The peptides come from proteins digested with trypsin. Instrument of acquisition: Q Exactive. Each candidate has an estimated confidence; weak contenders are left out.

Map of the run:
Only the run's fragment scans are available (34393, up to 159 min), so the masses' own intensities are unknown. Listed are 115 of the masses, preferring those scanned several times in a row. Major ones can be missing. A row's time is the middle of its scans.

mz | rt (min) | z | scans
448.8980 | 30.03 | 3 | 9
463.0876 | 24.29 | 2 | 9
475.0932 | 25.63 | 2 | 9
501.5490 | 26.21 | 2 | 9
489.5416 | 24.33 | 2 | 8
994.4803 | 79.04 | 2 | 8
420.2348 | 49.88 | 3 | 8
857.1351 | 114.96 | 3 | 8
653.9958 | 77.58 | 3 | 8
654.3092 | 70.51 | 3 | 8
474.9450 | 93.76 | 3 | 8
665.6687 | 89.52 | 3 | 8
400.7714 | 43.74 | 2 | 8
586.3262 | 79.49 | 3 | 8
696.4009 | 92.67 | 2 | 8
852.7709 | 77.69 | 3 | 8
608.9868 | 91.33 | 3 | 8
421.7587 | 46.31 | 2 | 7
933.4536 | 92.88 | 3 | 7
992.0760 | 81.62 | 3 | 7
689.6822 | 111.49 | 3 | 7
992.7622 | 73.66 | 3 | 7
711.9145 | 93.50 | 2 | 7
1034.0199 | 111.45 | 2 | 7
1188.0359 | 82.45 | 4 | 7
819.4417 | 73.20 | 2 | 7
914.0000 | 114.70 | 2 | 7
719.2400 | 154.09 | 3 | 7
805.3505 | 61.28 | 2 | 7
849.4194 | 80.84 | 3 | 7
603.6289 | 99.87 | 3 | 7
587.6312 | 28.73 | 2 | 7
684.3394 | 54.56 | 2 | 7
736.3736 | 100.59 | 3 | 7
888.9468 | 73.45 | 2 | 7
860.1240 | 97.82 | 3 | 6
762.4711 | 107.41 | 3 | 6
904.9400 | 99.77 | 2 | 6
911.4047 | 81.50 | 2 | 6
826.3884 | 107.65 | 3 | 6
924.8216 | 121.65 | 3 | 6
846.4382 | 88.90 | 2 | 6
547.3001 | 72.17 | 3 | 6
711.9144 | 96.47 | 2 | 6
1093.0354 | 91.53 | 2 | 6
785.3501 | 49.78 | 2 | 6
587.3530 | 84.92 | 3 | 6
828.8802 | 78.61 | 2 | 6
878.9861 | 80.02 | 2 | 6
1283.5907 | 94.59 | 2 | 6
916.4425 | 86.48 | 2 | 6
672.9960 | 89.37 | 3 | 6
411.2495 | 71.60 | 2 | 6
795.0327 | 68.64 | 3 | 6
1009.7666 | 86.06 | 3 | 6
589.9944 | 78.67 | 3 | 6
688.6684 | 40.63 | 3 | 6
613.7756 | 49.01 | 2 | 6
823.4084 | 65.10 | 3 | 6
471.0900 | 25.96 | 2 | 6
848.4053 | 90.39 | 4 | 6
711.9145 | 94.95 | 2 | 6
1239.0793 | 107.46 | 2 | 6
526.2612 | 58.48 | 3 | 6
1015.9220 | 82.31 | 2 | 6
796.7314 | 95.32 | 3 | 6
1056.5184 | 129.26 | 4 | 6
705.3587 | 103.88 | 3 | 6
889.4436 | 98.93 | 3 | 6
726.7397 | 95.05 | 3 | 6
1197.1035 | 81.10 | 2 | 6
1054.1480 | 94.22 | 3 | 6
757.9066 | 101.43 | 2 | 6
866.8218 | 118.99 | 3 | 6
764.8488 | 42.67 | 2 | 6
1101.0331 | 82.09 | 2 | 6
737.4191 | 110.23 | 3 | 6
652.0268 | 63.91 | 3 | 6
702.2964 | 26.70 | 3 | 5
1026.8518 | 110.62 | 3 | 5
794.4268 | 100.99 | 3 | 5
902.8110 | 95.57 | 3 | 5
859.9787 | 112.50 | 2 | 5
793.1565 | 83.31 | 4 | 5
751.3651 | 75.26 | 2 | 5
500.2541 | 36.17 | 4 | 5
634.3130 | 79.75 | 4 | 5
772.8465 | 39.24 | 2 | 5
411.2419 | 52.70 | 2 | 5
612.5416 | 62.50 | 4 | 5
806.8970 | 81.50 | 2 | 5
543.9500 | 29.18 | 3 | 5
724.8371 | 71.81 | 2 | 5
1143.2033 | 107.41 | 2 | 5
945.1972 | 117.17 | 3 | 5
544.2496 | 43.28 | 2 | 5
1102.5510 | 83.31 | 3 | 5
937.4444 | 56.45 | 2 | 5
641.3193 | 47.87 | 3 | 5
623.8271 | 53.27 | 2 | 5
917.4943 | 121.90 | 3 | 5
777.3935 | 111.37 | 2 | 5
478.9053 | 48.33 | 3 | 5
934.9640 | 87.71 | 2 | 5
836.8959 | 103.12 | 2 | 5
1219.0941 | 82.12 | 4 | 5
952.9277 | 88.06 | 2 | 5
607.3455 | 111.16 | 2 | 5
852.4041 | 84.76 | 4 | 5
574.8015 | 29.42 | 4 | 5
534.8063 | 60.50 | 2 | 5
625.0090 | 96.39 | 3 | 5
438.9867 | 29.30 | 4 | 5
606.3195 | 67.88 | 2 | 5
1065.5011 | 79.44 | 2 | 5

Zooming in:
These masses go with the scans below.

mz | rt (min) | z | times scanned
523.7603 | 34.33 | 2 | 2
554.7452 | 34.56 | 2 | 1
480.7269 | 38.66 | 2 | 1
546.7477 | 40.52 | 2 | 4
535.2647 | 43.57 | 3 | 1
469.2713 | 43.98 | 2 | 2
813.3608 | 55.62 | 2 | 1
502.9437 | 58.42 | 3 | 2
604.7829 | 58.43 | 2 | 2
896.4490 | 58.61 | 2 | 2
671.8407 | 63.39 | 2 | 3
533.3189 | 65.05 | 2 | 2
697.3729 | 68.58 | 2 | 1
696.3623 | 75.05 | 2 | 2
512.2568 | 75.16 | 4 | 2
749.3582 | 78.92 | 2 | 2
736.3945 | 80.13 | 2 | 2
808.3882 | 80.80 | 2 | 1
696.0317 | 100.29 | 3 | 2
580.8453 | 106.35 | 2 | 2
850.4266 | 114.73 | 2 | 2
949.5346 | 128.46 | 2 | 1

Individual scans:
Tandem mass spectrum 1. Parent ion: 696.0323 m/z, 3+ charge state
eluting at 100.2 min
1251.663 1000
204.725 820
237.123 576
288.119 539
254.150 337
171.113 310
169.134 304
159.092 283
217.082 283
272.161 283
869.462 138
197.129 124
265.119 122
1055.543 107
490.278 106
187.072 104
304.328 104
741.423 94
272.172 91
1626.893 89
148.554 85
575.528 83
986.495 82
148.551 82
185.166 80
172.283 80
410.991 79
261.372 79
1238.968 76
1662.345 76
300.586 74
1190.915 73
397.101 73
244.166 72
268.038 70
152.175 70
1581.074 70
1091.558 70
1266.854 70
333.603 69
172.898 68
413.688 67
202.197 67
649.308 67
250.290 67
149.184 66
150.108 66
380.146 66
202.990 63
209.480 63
Explained peaks:
  159.092 W immonium
  171.113 b2
  244.166 a3
  254.150 b3-H2O
  272.161 b3
  272.172 y2
  288.119 internal-TDA
  380.146 internal-YTD
  490.278 y4
  649.308 internal-PVWEH
  869.462 y7
  1055.543 y8
  1251.663 y10
Likeliest peptide: GITYTDAIPVWEHIFAPR
How sure: good

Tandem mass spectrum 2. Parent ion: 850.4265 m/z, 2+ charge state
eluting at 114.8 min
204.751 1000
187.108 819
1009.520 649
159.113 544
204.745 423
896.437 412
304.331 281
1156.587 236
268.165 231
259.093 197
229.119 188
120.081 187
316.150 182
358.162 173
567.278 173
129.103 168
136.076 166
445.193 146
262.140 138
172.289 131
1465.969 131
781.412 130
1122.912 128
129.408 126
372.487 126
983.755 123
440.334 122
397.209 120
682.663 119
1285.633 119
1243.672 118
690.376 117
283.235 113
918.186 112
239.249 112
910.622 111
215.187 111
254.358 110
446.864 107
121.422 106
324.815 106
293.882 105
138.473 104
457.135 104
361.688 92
Explained peaks:
  120.081 F immonium
  129.103 y1-H2O
  159.113 a2
  187.108 b2
  229.119 internal-VE
  259.093 internal-EE
  262.140 y2
  268.165 b3-H2O
  316.150 internal-SVE
  358.162 internal-VEE
  397.209 b4-H2O
  445.193 internal-SVEE
  567.278 y5
  781.412 y7
  896.437 y8
  1009.520 y9
  1156.587 y10
  1285.633 y11
Likeliest peptide: VSVEEFIDTLSAFDK
How sure: firm

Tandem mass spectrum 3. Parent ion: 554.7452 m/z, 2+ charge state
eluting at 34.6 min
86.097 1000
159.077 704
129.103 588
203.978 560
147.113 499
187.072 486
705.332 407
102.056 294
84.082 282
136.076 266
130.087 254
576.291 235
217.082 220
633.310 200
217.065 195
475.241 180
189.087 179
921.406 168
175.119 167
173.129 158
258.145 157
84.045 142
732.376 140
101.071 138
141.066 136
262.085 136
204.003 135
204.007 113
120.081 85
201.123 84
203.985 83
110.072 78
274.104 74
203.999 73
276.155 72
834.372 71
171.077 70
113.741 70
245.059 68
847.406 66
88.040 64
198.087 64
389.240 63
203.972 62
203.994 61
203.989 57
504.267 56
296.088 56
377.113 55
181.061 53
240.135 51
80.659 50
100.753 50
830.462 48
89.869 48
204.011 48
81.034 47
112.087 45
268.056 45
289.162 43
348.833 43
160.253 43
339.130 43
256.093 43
Explained peaks:
  84.045 E-H2O immonium
  84.082 K-NH3 immonium
  86.097 L/I immonium
  88.040 D immonium
  102.056 E immonium
  129.103 y1-H2O
  130.087 y1-NH3
  147.113 y1
  198.087 b2-CH4SO
  245.059 b2-NH3
  258.145 y2-H2O
  262.085 b2
  276.155 y2
  377.113 b3
  389.240 y3
  504.267 y4
  633.310 y5
  732.376 y6
  847.406 y7
Likeliest peptide: M(ox)NDVEDIEK
How sure: firm

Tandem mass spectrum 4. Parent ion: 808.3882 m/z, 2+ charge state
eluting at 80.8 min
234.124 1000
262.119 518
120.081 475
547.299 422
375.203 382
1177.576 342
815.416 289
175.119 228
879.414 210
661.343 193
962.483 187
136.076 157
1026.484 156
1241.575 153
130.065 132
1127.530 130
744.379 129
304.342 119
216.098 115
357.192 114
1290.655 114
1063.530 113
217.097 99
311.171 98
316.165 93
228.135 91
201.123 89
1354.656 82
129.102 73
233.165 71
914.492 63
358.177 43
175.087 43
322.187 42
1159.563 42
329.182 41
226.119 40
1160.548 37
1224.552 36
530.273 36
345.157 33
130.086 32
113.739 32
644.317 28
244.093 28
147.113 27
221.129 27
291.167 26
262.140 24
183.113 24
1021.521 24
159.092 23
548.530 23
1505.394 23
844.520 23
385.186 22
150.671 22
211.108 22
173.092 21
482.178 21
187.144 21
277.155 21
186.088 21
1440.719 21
Explained peaks:
  120.081 F immonium
  175.119 y1
  216.098 internal-NT
  226.119 internal-PQ
  228.135 internal-LN
  234.124 a2
  262.119 b2
  311.171 internal-LNT-H2O
  322.187 y2
  329.182 internal-LNT
  357.192 b3-H2O
  358.177 b3-NH3
  375.203 b3
  530.273 y4-NH3
  547.299 y4
  644.317 y5-NH3
  661.343 y5
  744.379 y6-CH4SO
  815.416 y7-CH4SO
  879.414 y7
  962.483 y8-CH4SO
  1026.484 y8
  1063.530 y9-CH4SO
  1127.530 y9
  1177.576 y10-CH4SO
  1224.552 y10-NH3
  1241.575 y10
  1290.655 y11-CH4SO
  1354.656 y11
Likeliest peptide: NFLNTFAM(ox)NPQFR
How sure: firm

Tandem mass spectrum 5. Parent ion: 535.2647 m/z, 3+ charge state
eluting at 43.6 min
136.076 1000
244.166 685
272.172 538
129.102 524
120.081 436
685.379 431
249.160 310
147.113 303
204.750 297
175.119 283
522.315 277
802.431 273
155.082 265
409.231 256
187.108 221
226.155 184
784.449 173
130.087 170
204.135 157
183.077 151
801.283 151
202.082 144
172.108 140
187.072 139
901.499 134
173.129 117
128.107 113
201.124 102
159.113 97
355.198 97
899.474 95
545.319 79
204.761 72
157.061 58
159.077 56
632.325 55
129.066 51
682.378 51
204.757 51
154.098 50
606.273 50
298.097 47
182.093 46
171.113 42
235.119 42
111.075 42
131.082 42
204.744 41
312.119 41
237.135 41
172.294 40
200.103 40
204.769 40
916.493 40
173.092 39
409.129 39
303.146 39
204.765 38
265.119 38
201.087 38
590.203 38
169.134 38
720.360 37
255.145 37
Explained peaks:
  129.102 y1-H2O
  130.087 y1-NH3
  136.076 Y immonium
  147.113 y1
  187.108 y3^2+
  226.155 y2-H2O
  244.166 y2
  249.160 a2
  355.198 y3-H2O
  590.203 internal-YEC(cam)H
  632.325 y6
  802.431 y8
  901.499 y9
Likeliest peptide: IYEC(cam)HVGIASTEPK
How sure: good

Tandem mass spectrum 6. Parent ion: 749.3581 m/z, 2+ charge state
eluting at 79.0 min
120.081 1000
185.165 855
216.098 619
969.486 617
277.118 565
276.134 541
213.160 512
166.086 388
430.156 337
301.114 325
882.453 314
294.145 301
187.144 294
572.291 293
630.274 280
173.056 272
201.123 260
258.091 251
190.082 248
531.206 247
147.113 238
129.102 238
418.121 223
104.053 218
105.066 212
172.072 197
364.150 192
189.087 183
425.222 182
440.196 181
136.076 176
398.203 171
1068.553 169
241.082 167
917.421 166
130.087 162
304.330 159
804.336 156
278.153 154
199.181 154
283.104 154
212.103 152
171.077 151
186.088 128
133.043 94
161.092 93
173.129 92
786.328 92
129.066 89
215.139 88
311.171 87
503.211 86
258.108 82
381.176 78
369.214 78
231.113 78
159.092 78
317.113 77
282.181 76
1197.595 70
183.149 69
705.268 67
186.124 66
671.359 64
Explained peaks:
  104.053 M immonium
  120.081 F immonium
  129.102 y1-H2O
  130.087 y1-NH3
  147.113 y1
  173.056 b2
  278.153 y2
  283.104 b3-H2O
  301.114 b3
  311.171 internal-PNV
  398.203 internal-VSPN
  425.222 y3
  430.156 b4
  572.291 y4
  671.359 y5
  882.453 y7
  969.486 y8
  1068.553 y9
  1197.595 y10
Likeliest peptide: DGQEVSPNVFFMK
How sure: firm

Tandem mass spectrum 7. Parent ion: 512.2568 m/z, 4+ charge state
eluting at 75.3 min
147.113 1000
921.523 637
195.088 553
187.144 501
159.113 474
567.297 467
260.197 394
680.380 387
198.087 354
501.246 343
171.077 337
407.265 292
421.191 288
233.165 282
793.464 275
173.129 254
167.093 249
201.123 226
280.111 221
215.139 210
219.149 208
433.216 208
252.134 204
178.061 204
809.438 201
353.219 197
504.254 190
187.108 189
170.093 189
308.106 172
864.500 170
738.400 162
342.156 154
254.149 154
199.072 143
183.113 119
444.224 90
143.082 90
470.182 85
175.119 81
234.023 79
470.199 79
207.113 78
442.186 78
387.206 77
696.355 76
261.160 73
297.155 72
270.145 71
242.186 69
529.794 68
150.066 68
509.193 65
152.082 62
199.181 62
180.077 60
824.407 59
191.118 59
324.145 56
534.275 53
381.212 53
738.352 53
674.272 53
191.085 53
Explained peaks:
  147.113 y1
  198.087 b2-H2O
  199.072 b2-NH3
  242.186 y2-H2O
  260.197 y2
  297.155 b3-H2O
  342.156 internal-FGH
  387.206 internal-LIC(cam)
  407.265 y3
  421.191 internal-IC(cam)F
  444.224 b4-H2O
  501.246 b5-H2O
  529.794 y9^2+
  534.275 internal-LIC(cam)F
  567.297 y4
  680.380 y5
  793.464 y6
  864.500 y7
  921.523 y8
Likeliest peptide: QSVFGHSMGGHGALIC(cam)FLK
How sure: firm

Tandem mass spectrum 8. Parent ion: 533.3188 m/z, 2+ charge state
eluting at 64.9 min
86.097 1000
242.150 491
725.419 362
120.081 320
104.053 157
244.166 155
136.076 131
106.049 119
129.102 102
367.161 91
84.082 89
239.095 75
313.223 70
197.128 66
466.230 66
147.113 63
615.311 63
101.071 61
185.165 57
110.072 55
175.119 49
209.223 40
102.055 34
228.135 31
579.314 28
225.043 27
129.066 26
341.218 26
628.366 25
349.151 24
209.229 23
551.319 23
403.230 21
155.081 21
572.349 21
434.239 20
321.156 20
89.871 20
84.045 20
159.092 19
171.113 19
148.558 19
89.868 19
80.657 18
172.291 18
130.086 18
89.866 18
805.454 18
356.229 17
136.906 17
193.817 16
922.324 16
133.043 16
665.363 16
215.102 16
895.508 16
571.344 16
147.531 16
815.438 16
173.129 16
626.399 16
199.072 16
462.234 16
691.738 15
Explained peaks:
  84.082 K-NH3 immonium
  86.097 L/I immonium
  101.071 a2
  129.066 b2
  129.102 y1-H2O
  130.086 y1-NH3
  147.113 y1
  155.081 internal-PG
  171.113 internal-GL
  197.128 internal-VP
  215.102 internal-DV
  242.150 b3
  313.223 a4
  341.218 b4
  367.161 internal-PGPD
  466.230 internal-PGPDV
  571.344 y5
  579.314 internal-PGPDVL
  628.366 y6
  725.419 y7
Likeliest peptide: AGLVPGPDVLK
How sure: fair

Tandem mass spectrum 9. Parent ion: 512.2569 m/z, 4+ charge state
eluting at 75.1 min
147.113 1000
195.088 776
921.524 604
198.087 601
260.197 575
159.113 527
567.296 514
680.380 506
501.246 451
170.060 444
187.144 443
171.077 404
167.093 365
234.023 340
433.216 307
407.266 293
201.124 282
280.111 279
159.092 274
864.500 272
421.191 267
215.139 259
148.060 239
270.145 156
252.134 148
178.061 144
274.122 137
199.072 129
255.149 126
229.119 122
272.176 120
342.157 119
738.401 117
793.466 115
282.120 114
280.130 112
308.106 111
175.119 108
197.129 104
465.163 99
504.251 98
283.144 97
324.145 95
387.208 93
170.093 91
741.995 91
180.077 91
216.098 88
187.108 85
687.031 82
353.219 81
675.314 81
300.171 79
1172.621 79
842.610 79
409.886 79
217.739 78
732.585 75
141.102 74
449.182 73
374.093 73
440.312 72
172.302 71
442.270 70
The same precursor as scan 7 and at about the same time. Shared peaks include that scan's y1, y2, y3, y4, y5, y6, y7 and y8.
Explained peaks:
  147.113 y1
  198.087 b2-H2O
  199.072 b2-NH3
  216.098 b2
  260.197 y2
  282.120 internal-GHS
  342.157 internal-FGH
  387.208 internal-LIC(cam)
  407.266 y3
  421.191 internal-IC(cam)F
  501.246 b5-H2O
  567.296 y4
  680.380 y5
  793.466 y6
  864.500 y7
  921.524 y8
  1172.621 y11
Likeliest peptide: QSVFGHSMGGHGALIC(cam)FLK
How sure: firm

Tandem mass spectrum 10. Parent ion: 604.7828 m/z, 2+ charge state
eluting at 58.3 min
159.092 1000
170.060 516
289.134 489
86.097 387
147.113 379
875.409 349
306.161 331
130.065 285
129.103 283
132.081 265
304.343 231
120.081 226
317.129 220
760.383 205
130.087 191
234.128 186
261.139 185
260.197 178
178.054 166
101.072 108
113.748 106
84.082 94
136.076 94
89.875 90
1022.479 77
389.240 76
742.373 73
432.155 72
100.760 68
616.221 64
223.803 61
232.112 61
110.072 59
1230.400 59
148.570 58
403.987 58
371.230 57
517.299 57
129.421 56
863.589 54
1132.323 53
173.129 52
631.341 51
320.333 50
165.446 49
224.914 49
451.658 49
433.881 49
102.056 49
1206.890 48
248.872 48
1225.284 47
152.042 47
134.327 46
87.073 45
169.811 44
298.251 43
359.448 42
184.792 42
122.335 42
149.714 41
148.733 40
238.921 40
Explained peaks:
  84.082 K-NH3 immonium
  86.097 L/I immonium
  102.056 E immonium
  120.081 F immonium
  129.103 y1-H2O
  130.087 y1-NH3
  147.113 y1
  159.092 W immonium
  260.197 y2
  306.161 a2
  371.230 y3-H2O
  389.240 y3
  517.299 y5
  631.341 y6
  742.373 y7-H2O
  760.383 y7
  875.409 y8
  1022.479 y9
Likeliest peptide: WFDENGAEIK
How sure: firm

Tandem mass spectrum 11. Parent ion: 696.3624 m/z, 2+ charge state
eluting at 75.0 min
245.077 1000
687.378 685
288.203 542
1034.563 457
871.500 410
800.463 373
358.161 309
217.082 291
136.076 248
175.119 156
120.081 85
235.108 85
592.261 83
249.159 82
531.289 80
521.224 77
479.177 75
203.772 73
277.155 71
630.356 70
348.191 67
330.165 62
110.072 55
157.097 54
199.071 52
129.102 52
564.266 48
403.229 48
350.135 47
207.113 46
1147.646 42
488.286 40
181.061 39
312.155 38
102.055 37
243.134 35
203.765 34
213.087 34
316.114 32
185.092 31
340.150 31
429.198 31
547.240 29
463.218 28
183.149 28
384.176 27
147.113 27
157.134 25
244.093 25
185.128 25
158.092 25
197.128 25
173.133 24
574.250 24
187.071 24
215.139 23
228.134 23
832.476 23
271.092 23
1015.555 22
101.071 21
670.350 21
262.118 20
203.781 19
Explained peaks:
  101.071 Q immonium
  102.055 E immonium
  129.102 internal-GV-CO
  136.076 Y immonium
  157.097 internal-GV
  157.134 internal-AI-CO
  158.092 y1-NH3
  175.119 y1
  185.128 internal-AI
  207.113 internal-YA-CO
  215.139 internal-EI-CO
  217.082 a2
  228.134 internal-VQ
  235.108 internal-YA
  243.134 internal-EI
  244.093 internal-QD
  245.077 b2
  249.159 internal-IY-CO
  277.155 internal-IY
  288.203 y2
  330.165 a3
  340.150 b3-H2O
  348.191 internal-IYA
  358.161 b3
  403.229 y3
  521.224 b4
  531.289 y4
  564.266 a5
  574.250 b5-H2O
  592.261 b5
  630.356 y5
  670.350 y6-NH3
  687.378 y6
  800.463 y7
  871.500 y8
  1034.563 y9
  1147.646 y10
Likeliest peptide: DEIYAIGVQDLR
How sure: firm

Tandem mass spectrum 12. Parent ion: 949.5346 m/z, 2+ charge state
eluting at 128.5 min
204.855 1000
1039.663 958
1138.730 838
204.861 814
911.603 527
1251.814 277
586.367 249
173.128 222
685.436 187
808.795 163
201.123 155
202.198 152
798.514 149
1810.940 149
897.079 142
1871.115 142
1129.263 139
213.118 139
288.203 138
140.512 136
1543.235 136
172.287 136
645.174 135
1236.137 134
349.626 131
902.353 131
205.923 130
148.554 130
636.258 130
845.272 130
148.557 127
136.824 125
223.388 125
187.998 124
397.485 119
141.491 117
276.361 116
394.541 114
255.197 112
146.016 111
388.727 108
Explained peaks:
  173.128 a2
  201.123 b2
  288.203 y2
  586.367 y5
  685.436 y6
  798.514 y7
  911.603 y8
  1039.663 y9
  1138.730 y10
  1251.814 y11
Likeliest peptide: SLDDDTIVQLLVQGILR
How sure: firm

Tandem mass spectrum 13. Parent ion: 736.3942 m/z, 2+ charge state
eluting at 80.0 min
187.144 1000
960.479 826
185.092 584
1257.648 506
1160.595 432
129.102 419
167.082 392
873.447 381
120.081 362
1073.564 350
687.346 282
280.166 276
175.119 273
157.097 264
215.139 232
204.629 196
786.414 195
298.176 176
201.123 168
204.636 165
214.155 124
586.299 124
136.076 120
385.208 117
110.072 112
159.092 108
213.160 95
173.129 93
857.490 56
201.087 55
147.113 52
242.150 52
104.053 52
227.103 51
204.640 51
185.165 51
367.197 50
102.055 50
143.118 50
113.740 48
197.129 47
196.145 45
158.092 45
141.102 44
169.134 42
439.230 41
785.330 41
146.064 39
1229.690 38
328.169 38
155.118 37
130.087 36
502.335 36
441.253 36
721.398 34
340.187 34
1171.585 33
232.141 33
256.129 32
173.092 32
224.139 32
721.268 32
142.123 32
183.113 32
Explained peaks:
  120.081 F immonium
  136.076 Y immonium
  157.097 internal-PS-CO
  158.092 y1-NH3
  167.082 internal-PS-H2O
  173.129 internal-SL-CO
  175.119 y1
  183.113 internal-SL-H2O
  185.092 internal-PS
  187.144 a2
  197.129 b2-H2O
  201.123 internal-SL
  215.139 b2
  280.166 internal-LPS-H2O
  298.176 internal-LPS
  385.208 internal-PSLS
  439.230 y3
  586.299 y4
  687.346 y5
  786.414 y6
  873.447 y7
  960.479 y8
  1073.564 y9
  1160.595 y10
  1257.648 y11
Likeliest peptide: TLPSLSSVTFTYR
How sure: firm

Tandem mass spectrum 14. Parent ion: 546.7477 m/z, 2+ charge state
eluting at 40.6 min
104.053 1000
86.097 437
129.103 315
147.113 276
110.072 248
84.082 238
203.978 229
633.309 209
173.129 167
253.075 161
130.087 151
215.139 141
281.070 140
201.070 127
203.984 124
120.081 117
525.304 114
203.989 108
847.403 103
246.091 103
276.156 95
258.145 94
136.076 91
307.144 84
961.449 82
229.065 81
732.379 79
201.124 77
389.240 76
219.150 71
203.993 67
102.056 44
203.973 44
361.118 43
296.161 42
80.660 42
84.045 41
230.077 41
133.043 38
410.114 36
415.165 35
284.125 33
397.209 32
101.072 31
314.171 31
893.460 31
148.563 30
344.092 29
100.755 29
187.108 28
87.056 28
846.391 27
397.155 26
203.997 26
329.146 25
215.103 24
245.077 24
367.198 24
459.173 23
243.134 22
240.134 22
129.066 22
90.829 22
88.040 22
Compared with scan 3, the neutral mass is about 15.99 Da lighter. Recurring here: scan 3's y1, y2, y3, y5, y6 and y7. Shifted by that mass: that scan's b2 to 246.091, b3 to 361.118.
Explained peaks:
  84.045 E-H2O immonium
  84.082 K-NH3 immonium
  86.097 L/I immonium
  87.056 N immonium
  88.040 D immonium
  102.056 E immonium
  104.053 M immonium
  129.103 y1-H2O
  130.087 y1-NH3
  147.113 y1
  187.108 internal-DV-CO
  215.103 internal-DV
  215.139 internal-IE-CO
  229.065 b2-NH3
  230.077 internal-ND
  243.134 internal-IE
  245.077 internal-ED
  246.091 b2
  258.145 y2-H2O
  276.156 y2
  329.146 internal-NDV
  344.092 b3-NH3
  361.118 b3
  389.240 y3
  459.173 internal-DVED
  633.309 y5
  732.379 y6
  847.403 y7
  961.449 y8
Likeliest peptide: MNDVEDIEK
How sure: firm

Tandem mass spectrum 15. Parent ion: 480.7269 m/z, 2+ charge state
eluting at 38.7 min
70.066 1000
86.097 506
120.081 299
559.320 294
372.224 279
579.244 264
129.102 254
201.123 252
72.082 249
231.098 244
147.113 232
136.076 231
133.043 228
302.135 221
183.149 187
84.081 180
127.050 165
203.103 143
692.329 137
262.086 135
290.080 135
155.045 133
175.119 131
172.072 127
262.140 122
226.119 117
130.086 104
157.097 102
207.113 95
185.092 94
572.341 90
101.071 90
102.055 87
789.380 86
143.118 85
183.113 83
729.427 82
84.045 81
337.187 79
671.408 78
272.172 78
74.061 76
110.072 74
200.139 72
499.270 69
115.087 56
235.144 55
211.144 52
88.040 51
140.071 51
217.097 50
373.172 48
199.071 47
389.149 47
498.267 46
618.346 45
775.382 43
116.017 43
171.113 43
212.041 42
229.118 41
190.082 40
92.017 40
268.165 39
Explained peaks:
  70.066 P immonium
  84.045 E-H2O immonium
  84.081 K-NH3 immonium
  86.097 L/I immonium
  88.040 D immonium
  102.055 E immonium
  129.102 y1-H2O
  130.086 y1-NH3
  147.113 y1
  155.045 b2-NH3
  172.072 b2
  262.140 y2
  268.165 internal-PLG
  373.172 y3-H2O
  579.244 y5
  692.329 y6
  789.380 y7
Likeliest peptide: GNPLGMEDK
How sure: firm

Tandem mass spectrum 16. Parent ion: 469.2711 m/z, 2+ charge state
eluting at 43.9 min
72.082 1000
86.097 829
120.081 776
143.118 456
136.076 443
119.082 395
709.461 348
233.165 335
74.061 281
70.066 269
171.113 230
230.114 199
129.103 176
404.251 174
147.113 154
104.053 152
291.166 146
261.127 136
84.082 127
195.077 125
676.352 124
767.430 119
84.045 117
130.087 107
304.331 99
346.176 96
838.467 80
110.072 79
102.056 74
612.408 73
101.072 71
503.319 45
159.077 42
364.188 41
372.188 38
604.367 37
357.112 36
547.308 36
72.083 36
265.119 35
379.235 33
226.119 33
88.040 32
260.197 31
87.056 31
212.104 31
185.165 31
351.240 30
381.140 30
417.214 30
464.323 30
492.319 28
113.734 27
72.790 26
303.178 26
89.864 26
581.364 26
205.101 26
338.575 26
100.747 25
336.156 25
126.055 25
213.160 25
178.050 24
Explained peaks:
  72.082 V immonium
  74.061 T immonium
  84.082 K-NH3 immonium
  86.097 L/I immonium
  129.103 y1-H2O
  130.087 y1-NH3
  136.076 Y immonium
  143.118 a2
  147.113 y1
  171.113 b2
  185.165 internal-VI-CO
  213.160 internal-VI
  265.119 internal-YT
  291.166 y3
  336.156 internal-AYT
  346.176 internal-YTV-H2O
  364.188 internal-YTV
  404.251 y4
  417.214 b4-H2O
  503.319 y5
  604.367 y6
  767.430 y7
  838.467 y8
Likeliest peptide: VAYTVIGSK
How sure: firm

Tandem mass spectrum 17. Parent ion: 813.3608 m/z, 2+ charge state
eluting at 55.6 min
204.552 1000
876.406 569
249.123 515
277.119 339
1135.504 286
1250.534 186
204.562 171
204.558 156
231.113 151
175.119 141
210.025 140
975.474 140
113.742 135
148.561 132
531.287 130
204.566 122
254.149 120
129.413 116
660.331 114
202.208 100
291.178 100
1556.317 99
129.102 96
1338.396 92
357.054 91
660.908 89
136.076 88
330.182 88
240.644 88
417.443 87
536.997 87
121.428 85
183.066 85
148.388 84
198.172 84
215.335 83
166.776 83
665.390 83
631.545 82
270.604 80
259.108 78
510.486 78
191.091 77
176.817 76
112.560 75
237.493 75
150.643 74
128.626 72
Explained peaks:
  175.119 y1
  249.123 a2
  259.108 b2-H2O
  277.119 b2
  531.287 y4
  660.331 y5
  876.406 y7
  975.474 y8
  1135.504 y9
  1250.534 y10
Likeliest peptide: EFVDC(cam)VTDEEVQR
How sure: firm

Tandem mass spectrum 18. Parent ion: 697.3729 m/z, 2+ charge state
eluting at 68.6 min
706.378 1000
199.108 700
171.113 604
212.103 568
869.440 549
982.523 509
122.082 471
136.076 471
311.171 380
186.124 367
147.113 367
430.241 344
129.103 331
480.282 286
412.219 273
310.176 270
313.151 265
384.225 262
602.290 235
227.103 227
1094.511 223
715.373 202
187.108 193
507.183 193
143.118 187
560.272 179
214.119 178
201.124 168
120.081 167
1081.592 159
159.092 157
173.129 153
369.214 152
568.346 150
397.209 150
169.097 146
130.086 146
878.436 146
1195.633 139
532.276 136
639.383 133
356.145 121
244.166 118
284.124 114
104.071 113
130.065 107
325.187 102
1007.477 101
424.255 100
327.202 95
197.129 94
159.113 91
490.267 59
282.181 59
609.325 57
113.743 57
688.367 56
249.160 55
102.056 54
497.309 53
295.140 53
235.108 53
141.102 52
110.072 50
Explained peaks:
  102.056 E immonium
  129.103 y1-H2O
  130.086 y1-NH3
  136.076 Y immonium
  147.113 y1
  171.113 a2
  186.124 internal-NV-CO
  199.108 b2
  212.103 internal-PN
  214.119 internal-NV
  227.103 internal-PE
  284.124 internal-PEG
  295.140 b3-H2O
  310.176 y2
  311.171 internal-PNV
  313.151 b3
  327.202 internal-NVL
  384.225 a4
  397.209 internal-PEGL
  412.219 b4
  424.255 internal-PNVL
  480.282 y4
  490.267 internal-NVLY
  560.272 internal-PEGLY
  609.325 y5
  688.367 b6
  706.378 y6
  869.440 y7
  982.523 y8
  1081.592 y9
  1195.633 y10
Likeliest peptide: TPNVLYPEGLYK
How sure: firm

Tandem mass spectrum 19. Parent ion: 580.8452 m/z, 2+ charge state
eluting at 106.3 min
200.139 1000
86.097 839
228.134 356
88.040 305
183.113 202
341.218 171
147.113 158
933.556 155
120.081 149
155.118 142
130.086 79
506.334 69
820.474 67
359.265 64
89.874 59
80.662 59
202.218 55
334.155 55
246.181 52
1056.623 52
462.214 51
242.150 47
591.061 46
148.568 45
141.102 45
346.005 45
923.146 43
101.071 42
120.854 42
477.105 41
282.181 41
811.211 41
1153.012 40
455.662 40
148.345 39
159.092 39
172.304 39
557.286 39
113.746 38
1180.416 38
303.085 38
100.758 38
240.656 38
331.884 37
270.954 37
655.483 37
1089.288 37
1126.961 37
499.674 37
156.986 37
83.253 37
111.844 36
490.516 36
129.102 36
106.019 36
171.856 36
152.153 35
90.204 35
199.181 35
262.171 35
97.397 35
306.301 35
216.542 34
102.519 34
Explained peaks:
  86.097 L/I immonium
  101.071 Q immonium
  120.081 F immonium
  129.102 y1-H2O
  130.086 y1-NH3
  147.113 y1
  159.092 W immonium
  200.139 a2
  228.134 b2
  242.150 internal-LQ
  246.181 y2
  334.155 internal-WF
  341.218 b3
  359.265 y3
  462.214 internal-QWF
  506.334 y4
  820.474 y6
  933.556 y7
Likeliest peptide: NLLQWFLVK
How sure: firm

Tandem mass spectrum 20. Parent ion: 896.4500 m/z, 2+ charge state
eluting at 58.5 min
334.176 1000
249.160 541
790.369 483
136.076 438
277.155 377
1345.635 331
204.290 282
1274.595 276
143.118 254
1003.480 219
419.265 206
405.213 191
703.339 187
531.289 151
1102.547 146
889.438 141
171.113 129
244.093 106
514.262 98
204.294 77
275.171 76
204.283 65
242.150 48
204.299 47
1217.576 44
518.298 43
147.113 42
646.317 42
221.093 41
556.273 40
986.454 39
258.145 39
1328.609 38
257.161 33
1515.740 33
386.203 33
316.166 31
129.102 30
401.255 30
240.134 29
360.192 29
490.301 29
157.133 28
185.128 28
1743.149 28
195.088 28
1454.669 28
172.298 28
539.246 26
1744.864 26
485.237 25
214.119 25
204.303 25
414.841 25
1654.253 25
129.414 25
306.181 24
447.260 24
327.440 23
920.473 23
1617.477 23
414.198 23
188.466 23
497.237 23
Explained peaks:
  129.102 y1-H2O
  136.076 Y immonium
  143.118 internal-GI-CO
  147.113 y1
  157.133 internal-IA-CO
  171.113 internal-GI
  185.128 internal-IA
  214.119 internal-VN
  221.093 internal-YG
  242.150 internal-GIA
  244.093 internal-DQ
  249.160 a2
  257.161 y2-H2O
  258.145 y2-NH3
  275.171 y2
  277.155 b2
  306.181 a3
  316.166 b3-H2O
  334.176 b3
  386.203 y3-NH3
  405.213 internal-YGIA
  419.265 a4
  447.260 b4
  490.301 a5
  514.262 y4-NH3
  518.298 b5
  531.289 y4
  646.317 y5
  703.339 y6
  790.369 y7
  889.438 y8
  986.454 y9-NH3
  1003.480 y9
  1102.547 y10
  1217.576 y11
  1274.595 y12
  1328.609 y13-NH3
  1345.635 y13
  1515.740 y15
Likeliest peptide: LYGIAGDVNVSGDQQQK
How sure: firm

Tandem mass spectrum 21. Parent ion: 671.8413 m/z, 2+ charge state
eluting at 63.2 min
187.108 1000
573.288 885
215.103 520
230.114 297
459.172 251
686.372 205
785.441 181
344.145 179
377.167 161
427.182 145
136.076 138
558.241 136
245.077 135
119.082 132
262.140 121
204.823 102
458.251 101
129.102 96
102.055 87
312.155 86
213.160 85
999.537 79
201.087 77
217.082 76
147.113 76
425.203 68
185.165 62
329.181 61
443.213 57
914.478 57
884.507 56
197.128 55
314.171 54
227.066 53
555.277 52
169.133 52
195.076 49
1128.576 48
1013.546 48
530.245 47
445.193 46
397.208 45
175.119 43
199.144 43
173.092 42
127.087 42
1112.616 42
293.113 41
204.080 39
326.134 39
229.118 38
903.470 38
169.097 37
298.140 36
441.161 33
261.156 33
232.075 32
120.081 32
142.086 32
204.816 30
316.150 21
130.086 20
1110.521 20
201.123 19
Explained peaks:
  102.055 E immonium
  129.102 y1-H2O
  130.086 y1-NH3
  147.113 y1
  169.133 internal-PV-CO
  185.165 internal-VI-CO
  187.108 a2
  197.128 internal-PV
  199.144 internal-VV
  201.123 internal-VE-CO
  213.160 internal-VI
  215.103 b2
  217.082 internal-ED-CO
  227.066 internal-ED-H2O
  229.118 internal-VE
  245.077 internal-ED
  262.140 y2
  312.155 internal-PVD
  314.171 internal-DVV
  316.150 a3
  326.134 b3-H2O
  344.145 b3
  377.167 y3
  427.182 internal-PVDD
  441.161 b4-H2O
  443.213 internal-VEDV
  459.172 b4
  530.245 a5
  555.277 y5-H2O
  558.241 b5
  573.288 y5
  686.372 y6
  785.441 y7
  884.507 y8
  999.537 y9
  1128.576 y10
Likeliest peptide: DVEDVVIPVDDK
How sure: firm

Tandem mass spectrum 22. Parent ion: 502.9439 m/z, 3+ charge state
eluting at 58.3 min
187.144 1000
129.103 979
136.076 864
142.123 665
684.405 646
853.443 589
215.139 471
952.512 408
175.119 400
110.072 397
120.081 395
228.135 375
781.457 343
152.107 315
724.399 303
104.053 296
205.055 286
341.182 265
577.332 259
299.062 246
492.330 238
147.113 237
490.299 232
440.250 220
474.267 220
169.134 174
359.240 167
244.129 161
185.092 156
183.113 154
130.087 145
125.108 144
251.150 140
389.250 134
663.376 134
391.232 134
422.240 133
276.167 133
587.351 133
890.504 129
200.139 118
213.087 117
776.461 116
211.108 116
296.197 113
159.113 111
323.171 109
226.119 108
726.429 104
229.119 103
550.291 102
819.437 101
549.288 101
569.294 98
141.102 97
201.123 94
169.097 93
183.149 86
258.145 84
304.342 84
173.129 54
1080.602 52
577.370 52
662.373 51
Explained peaks:
  120.081 F immonium
  175.119 y1
  187.144 a2
  215.139 b2
  276.167 y2
  341.182 internal-PDK
  389.250 y3
  440.250 internal-PDKV
  490.299 y4
  569.294 internal-PDKVE
  577.332 y5
  724.399 y6
  853.443 y7
  952.512 y8
  1080.602 y9
Likeliest peptide: LTPDKVEFSTLTR
How sure: firm

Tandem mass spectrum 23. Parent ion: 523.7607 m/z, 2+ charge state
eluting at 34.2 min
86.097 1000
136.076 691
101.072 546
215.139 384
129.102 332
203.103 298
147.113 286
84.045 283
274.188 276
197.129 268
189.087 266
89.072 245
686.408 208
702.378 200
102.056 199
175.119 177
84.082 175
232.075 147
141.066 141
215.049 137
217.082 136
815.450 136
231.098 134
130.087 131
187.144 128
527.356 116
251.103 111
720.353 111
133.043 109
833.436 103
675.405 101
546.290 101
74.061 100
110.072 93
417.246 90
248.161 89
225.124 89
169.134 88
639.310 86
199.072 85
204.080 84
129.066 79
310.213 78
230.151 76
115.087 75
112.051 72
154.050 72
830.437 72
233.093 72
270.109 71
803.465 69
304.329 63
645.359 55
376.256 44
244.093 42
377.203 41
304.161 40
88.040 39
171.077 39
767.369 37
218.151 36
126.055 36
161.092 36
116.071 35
Explained peaks:
  84.045 E-H2O immonium
  86.097 L/I immonium
  101.072 Q immonium
  102.056 E immonium
  175.119 y1
  189.087 a2
  199.072 b2-H2O
  217.082 b2
  304.161 y2
  417.246 y3
  546.290 y4
  645.359 y5
  702.378 y6
  830.437 y7
Likeliest peptide: SEQGVELER
How sure: firm

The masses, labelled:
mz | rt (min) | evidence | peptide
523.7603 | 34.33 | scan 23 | SEQGVELER
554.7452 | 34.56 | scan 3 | M(ox)NDVEDIEK
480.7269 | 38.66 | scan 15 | GNPLGMEDK
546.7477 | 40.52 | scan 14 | MNDVEDIEK
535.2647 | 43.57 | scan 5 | IYEC(cam)HVGIASTEPK
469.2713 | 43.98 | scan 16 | VAYTVIGSK
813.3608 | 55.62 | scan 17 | EFVDC(cam)VTDEEVQR
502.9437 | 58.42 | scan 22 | LTPDKVEFSTLTR
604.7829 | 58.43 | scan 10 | WFDENGAEIK
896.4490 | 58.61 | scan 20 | LYGIAGDVNVSGDQQQK
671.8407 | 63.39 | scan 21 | DVEDVVIPVDDK
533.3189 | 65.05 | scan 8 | AGLVPGPDVLK (uncertain)
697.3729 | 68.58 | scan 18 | TPNVLYPEGLYK
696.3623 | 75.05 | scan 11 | DEIYAIGVQDLR
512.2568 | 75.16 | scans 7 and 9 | QSVFGHSMGGHGALIC(cam)FLK
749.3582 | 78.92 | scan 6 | DGQEVSPNVFFMK
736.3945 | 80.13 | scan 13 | TLPSLSSVTFTYR
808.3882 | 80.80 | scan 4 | NFLNTFAM(ox)NPQFR
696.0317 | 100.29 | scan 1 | GITYTDAIPVWEHIFAPR
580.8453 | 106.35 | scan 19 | NLLQWFLVK
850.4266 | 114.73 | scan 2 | VSVEEFIDTLSAFDK
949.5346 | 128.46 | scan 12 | SLDDDTIVQLLVQGILR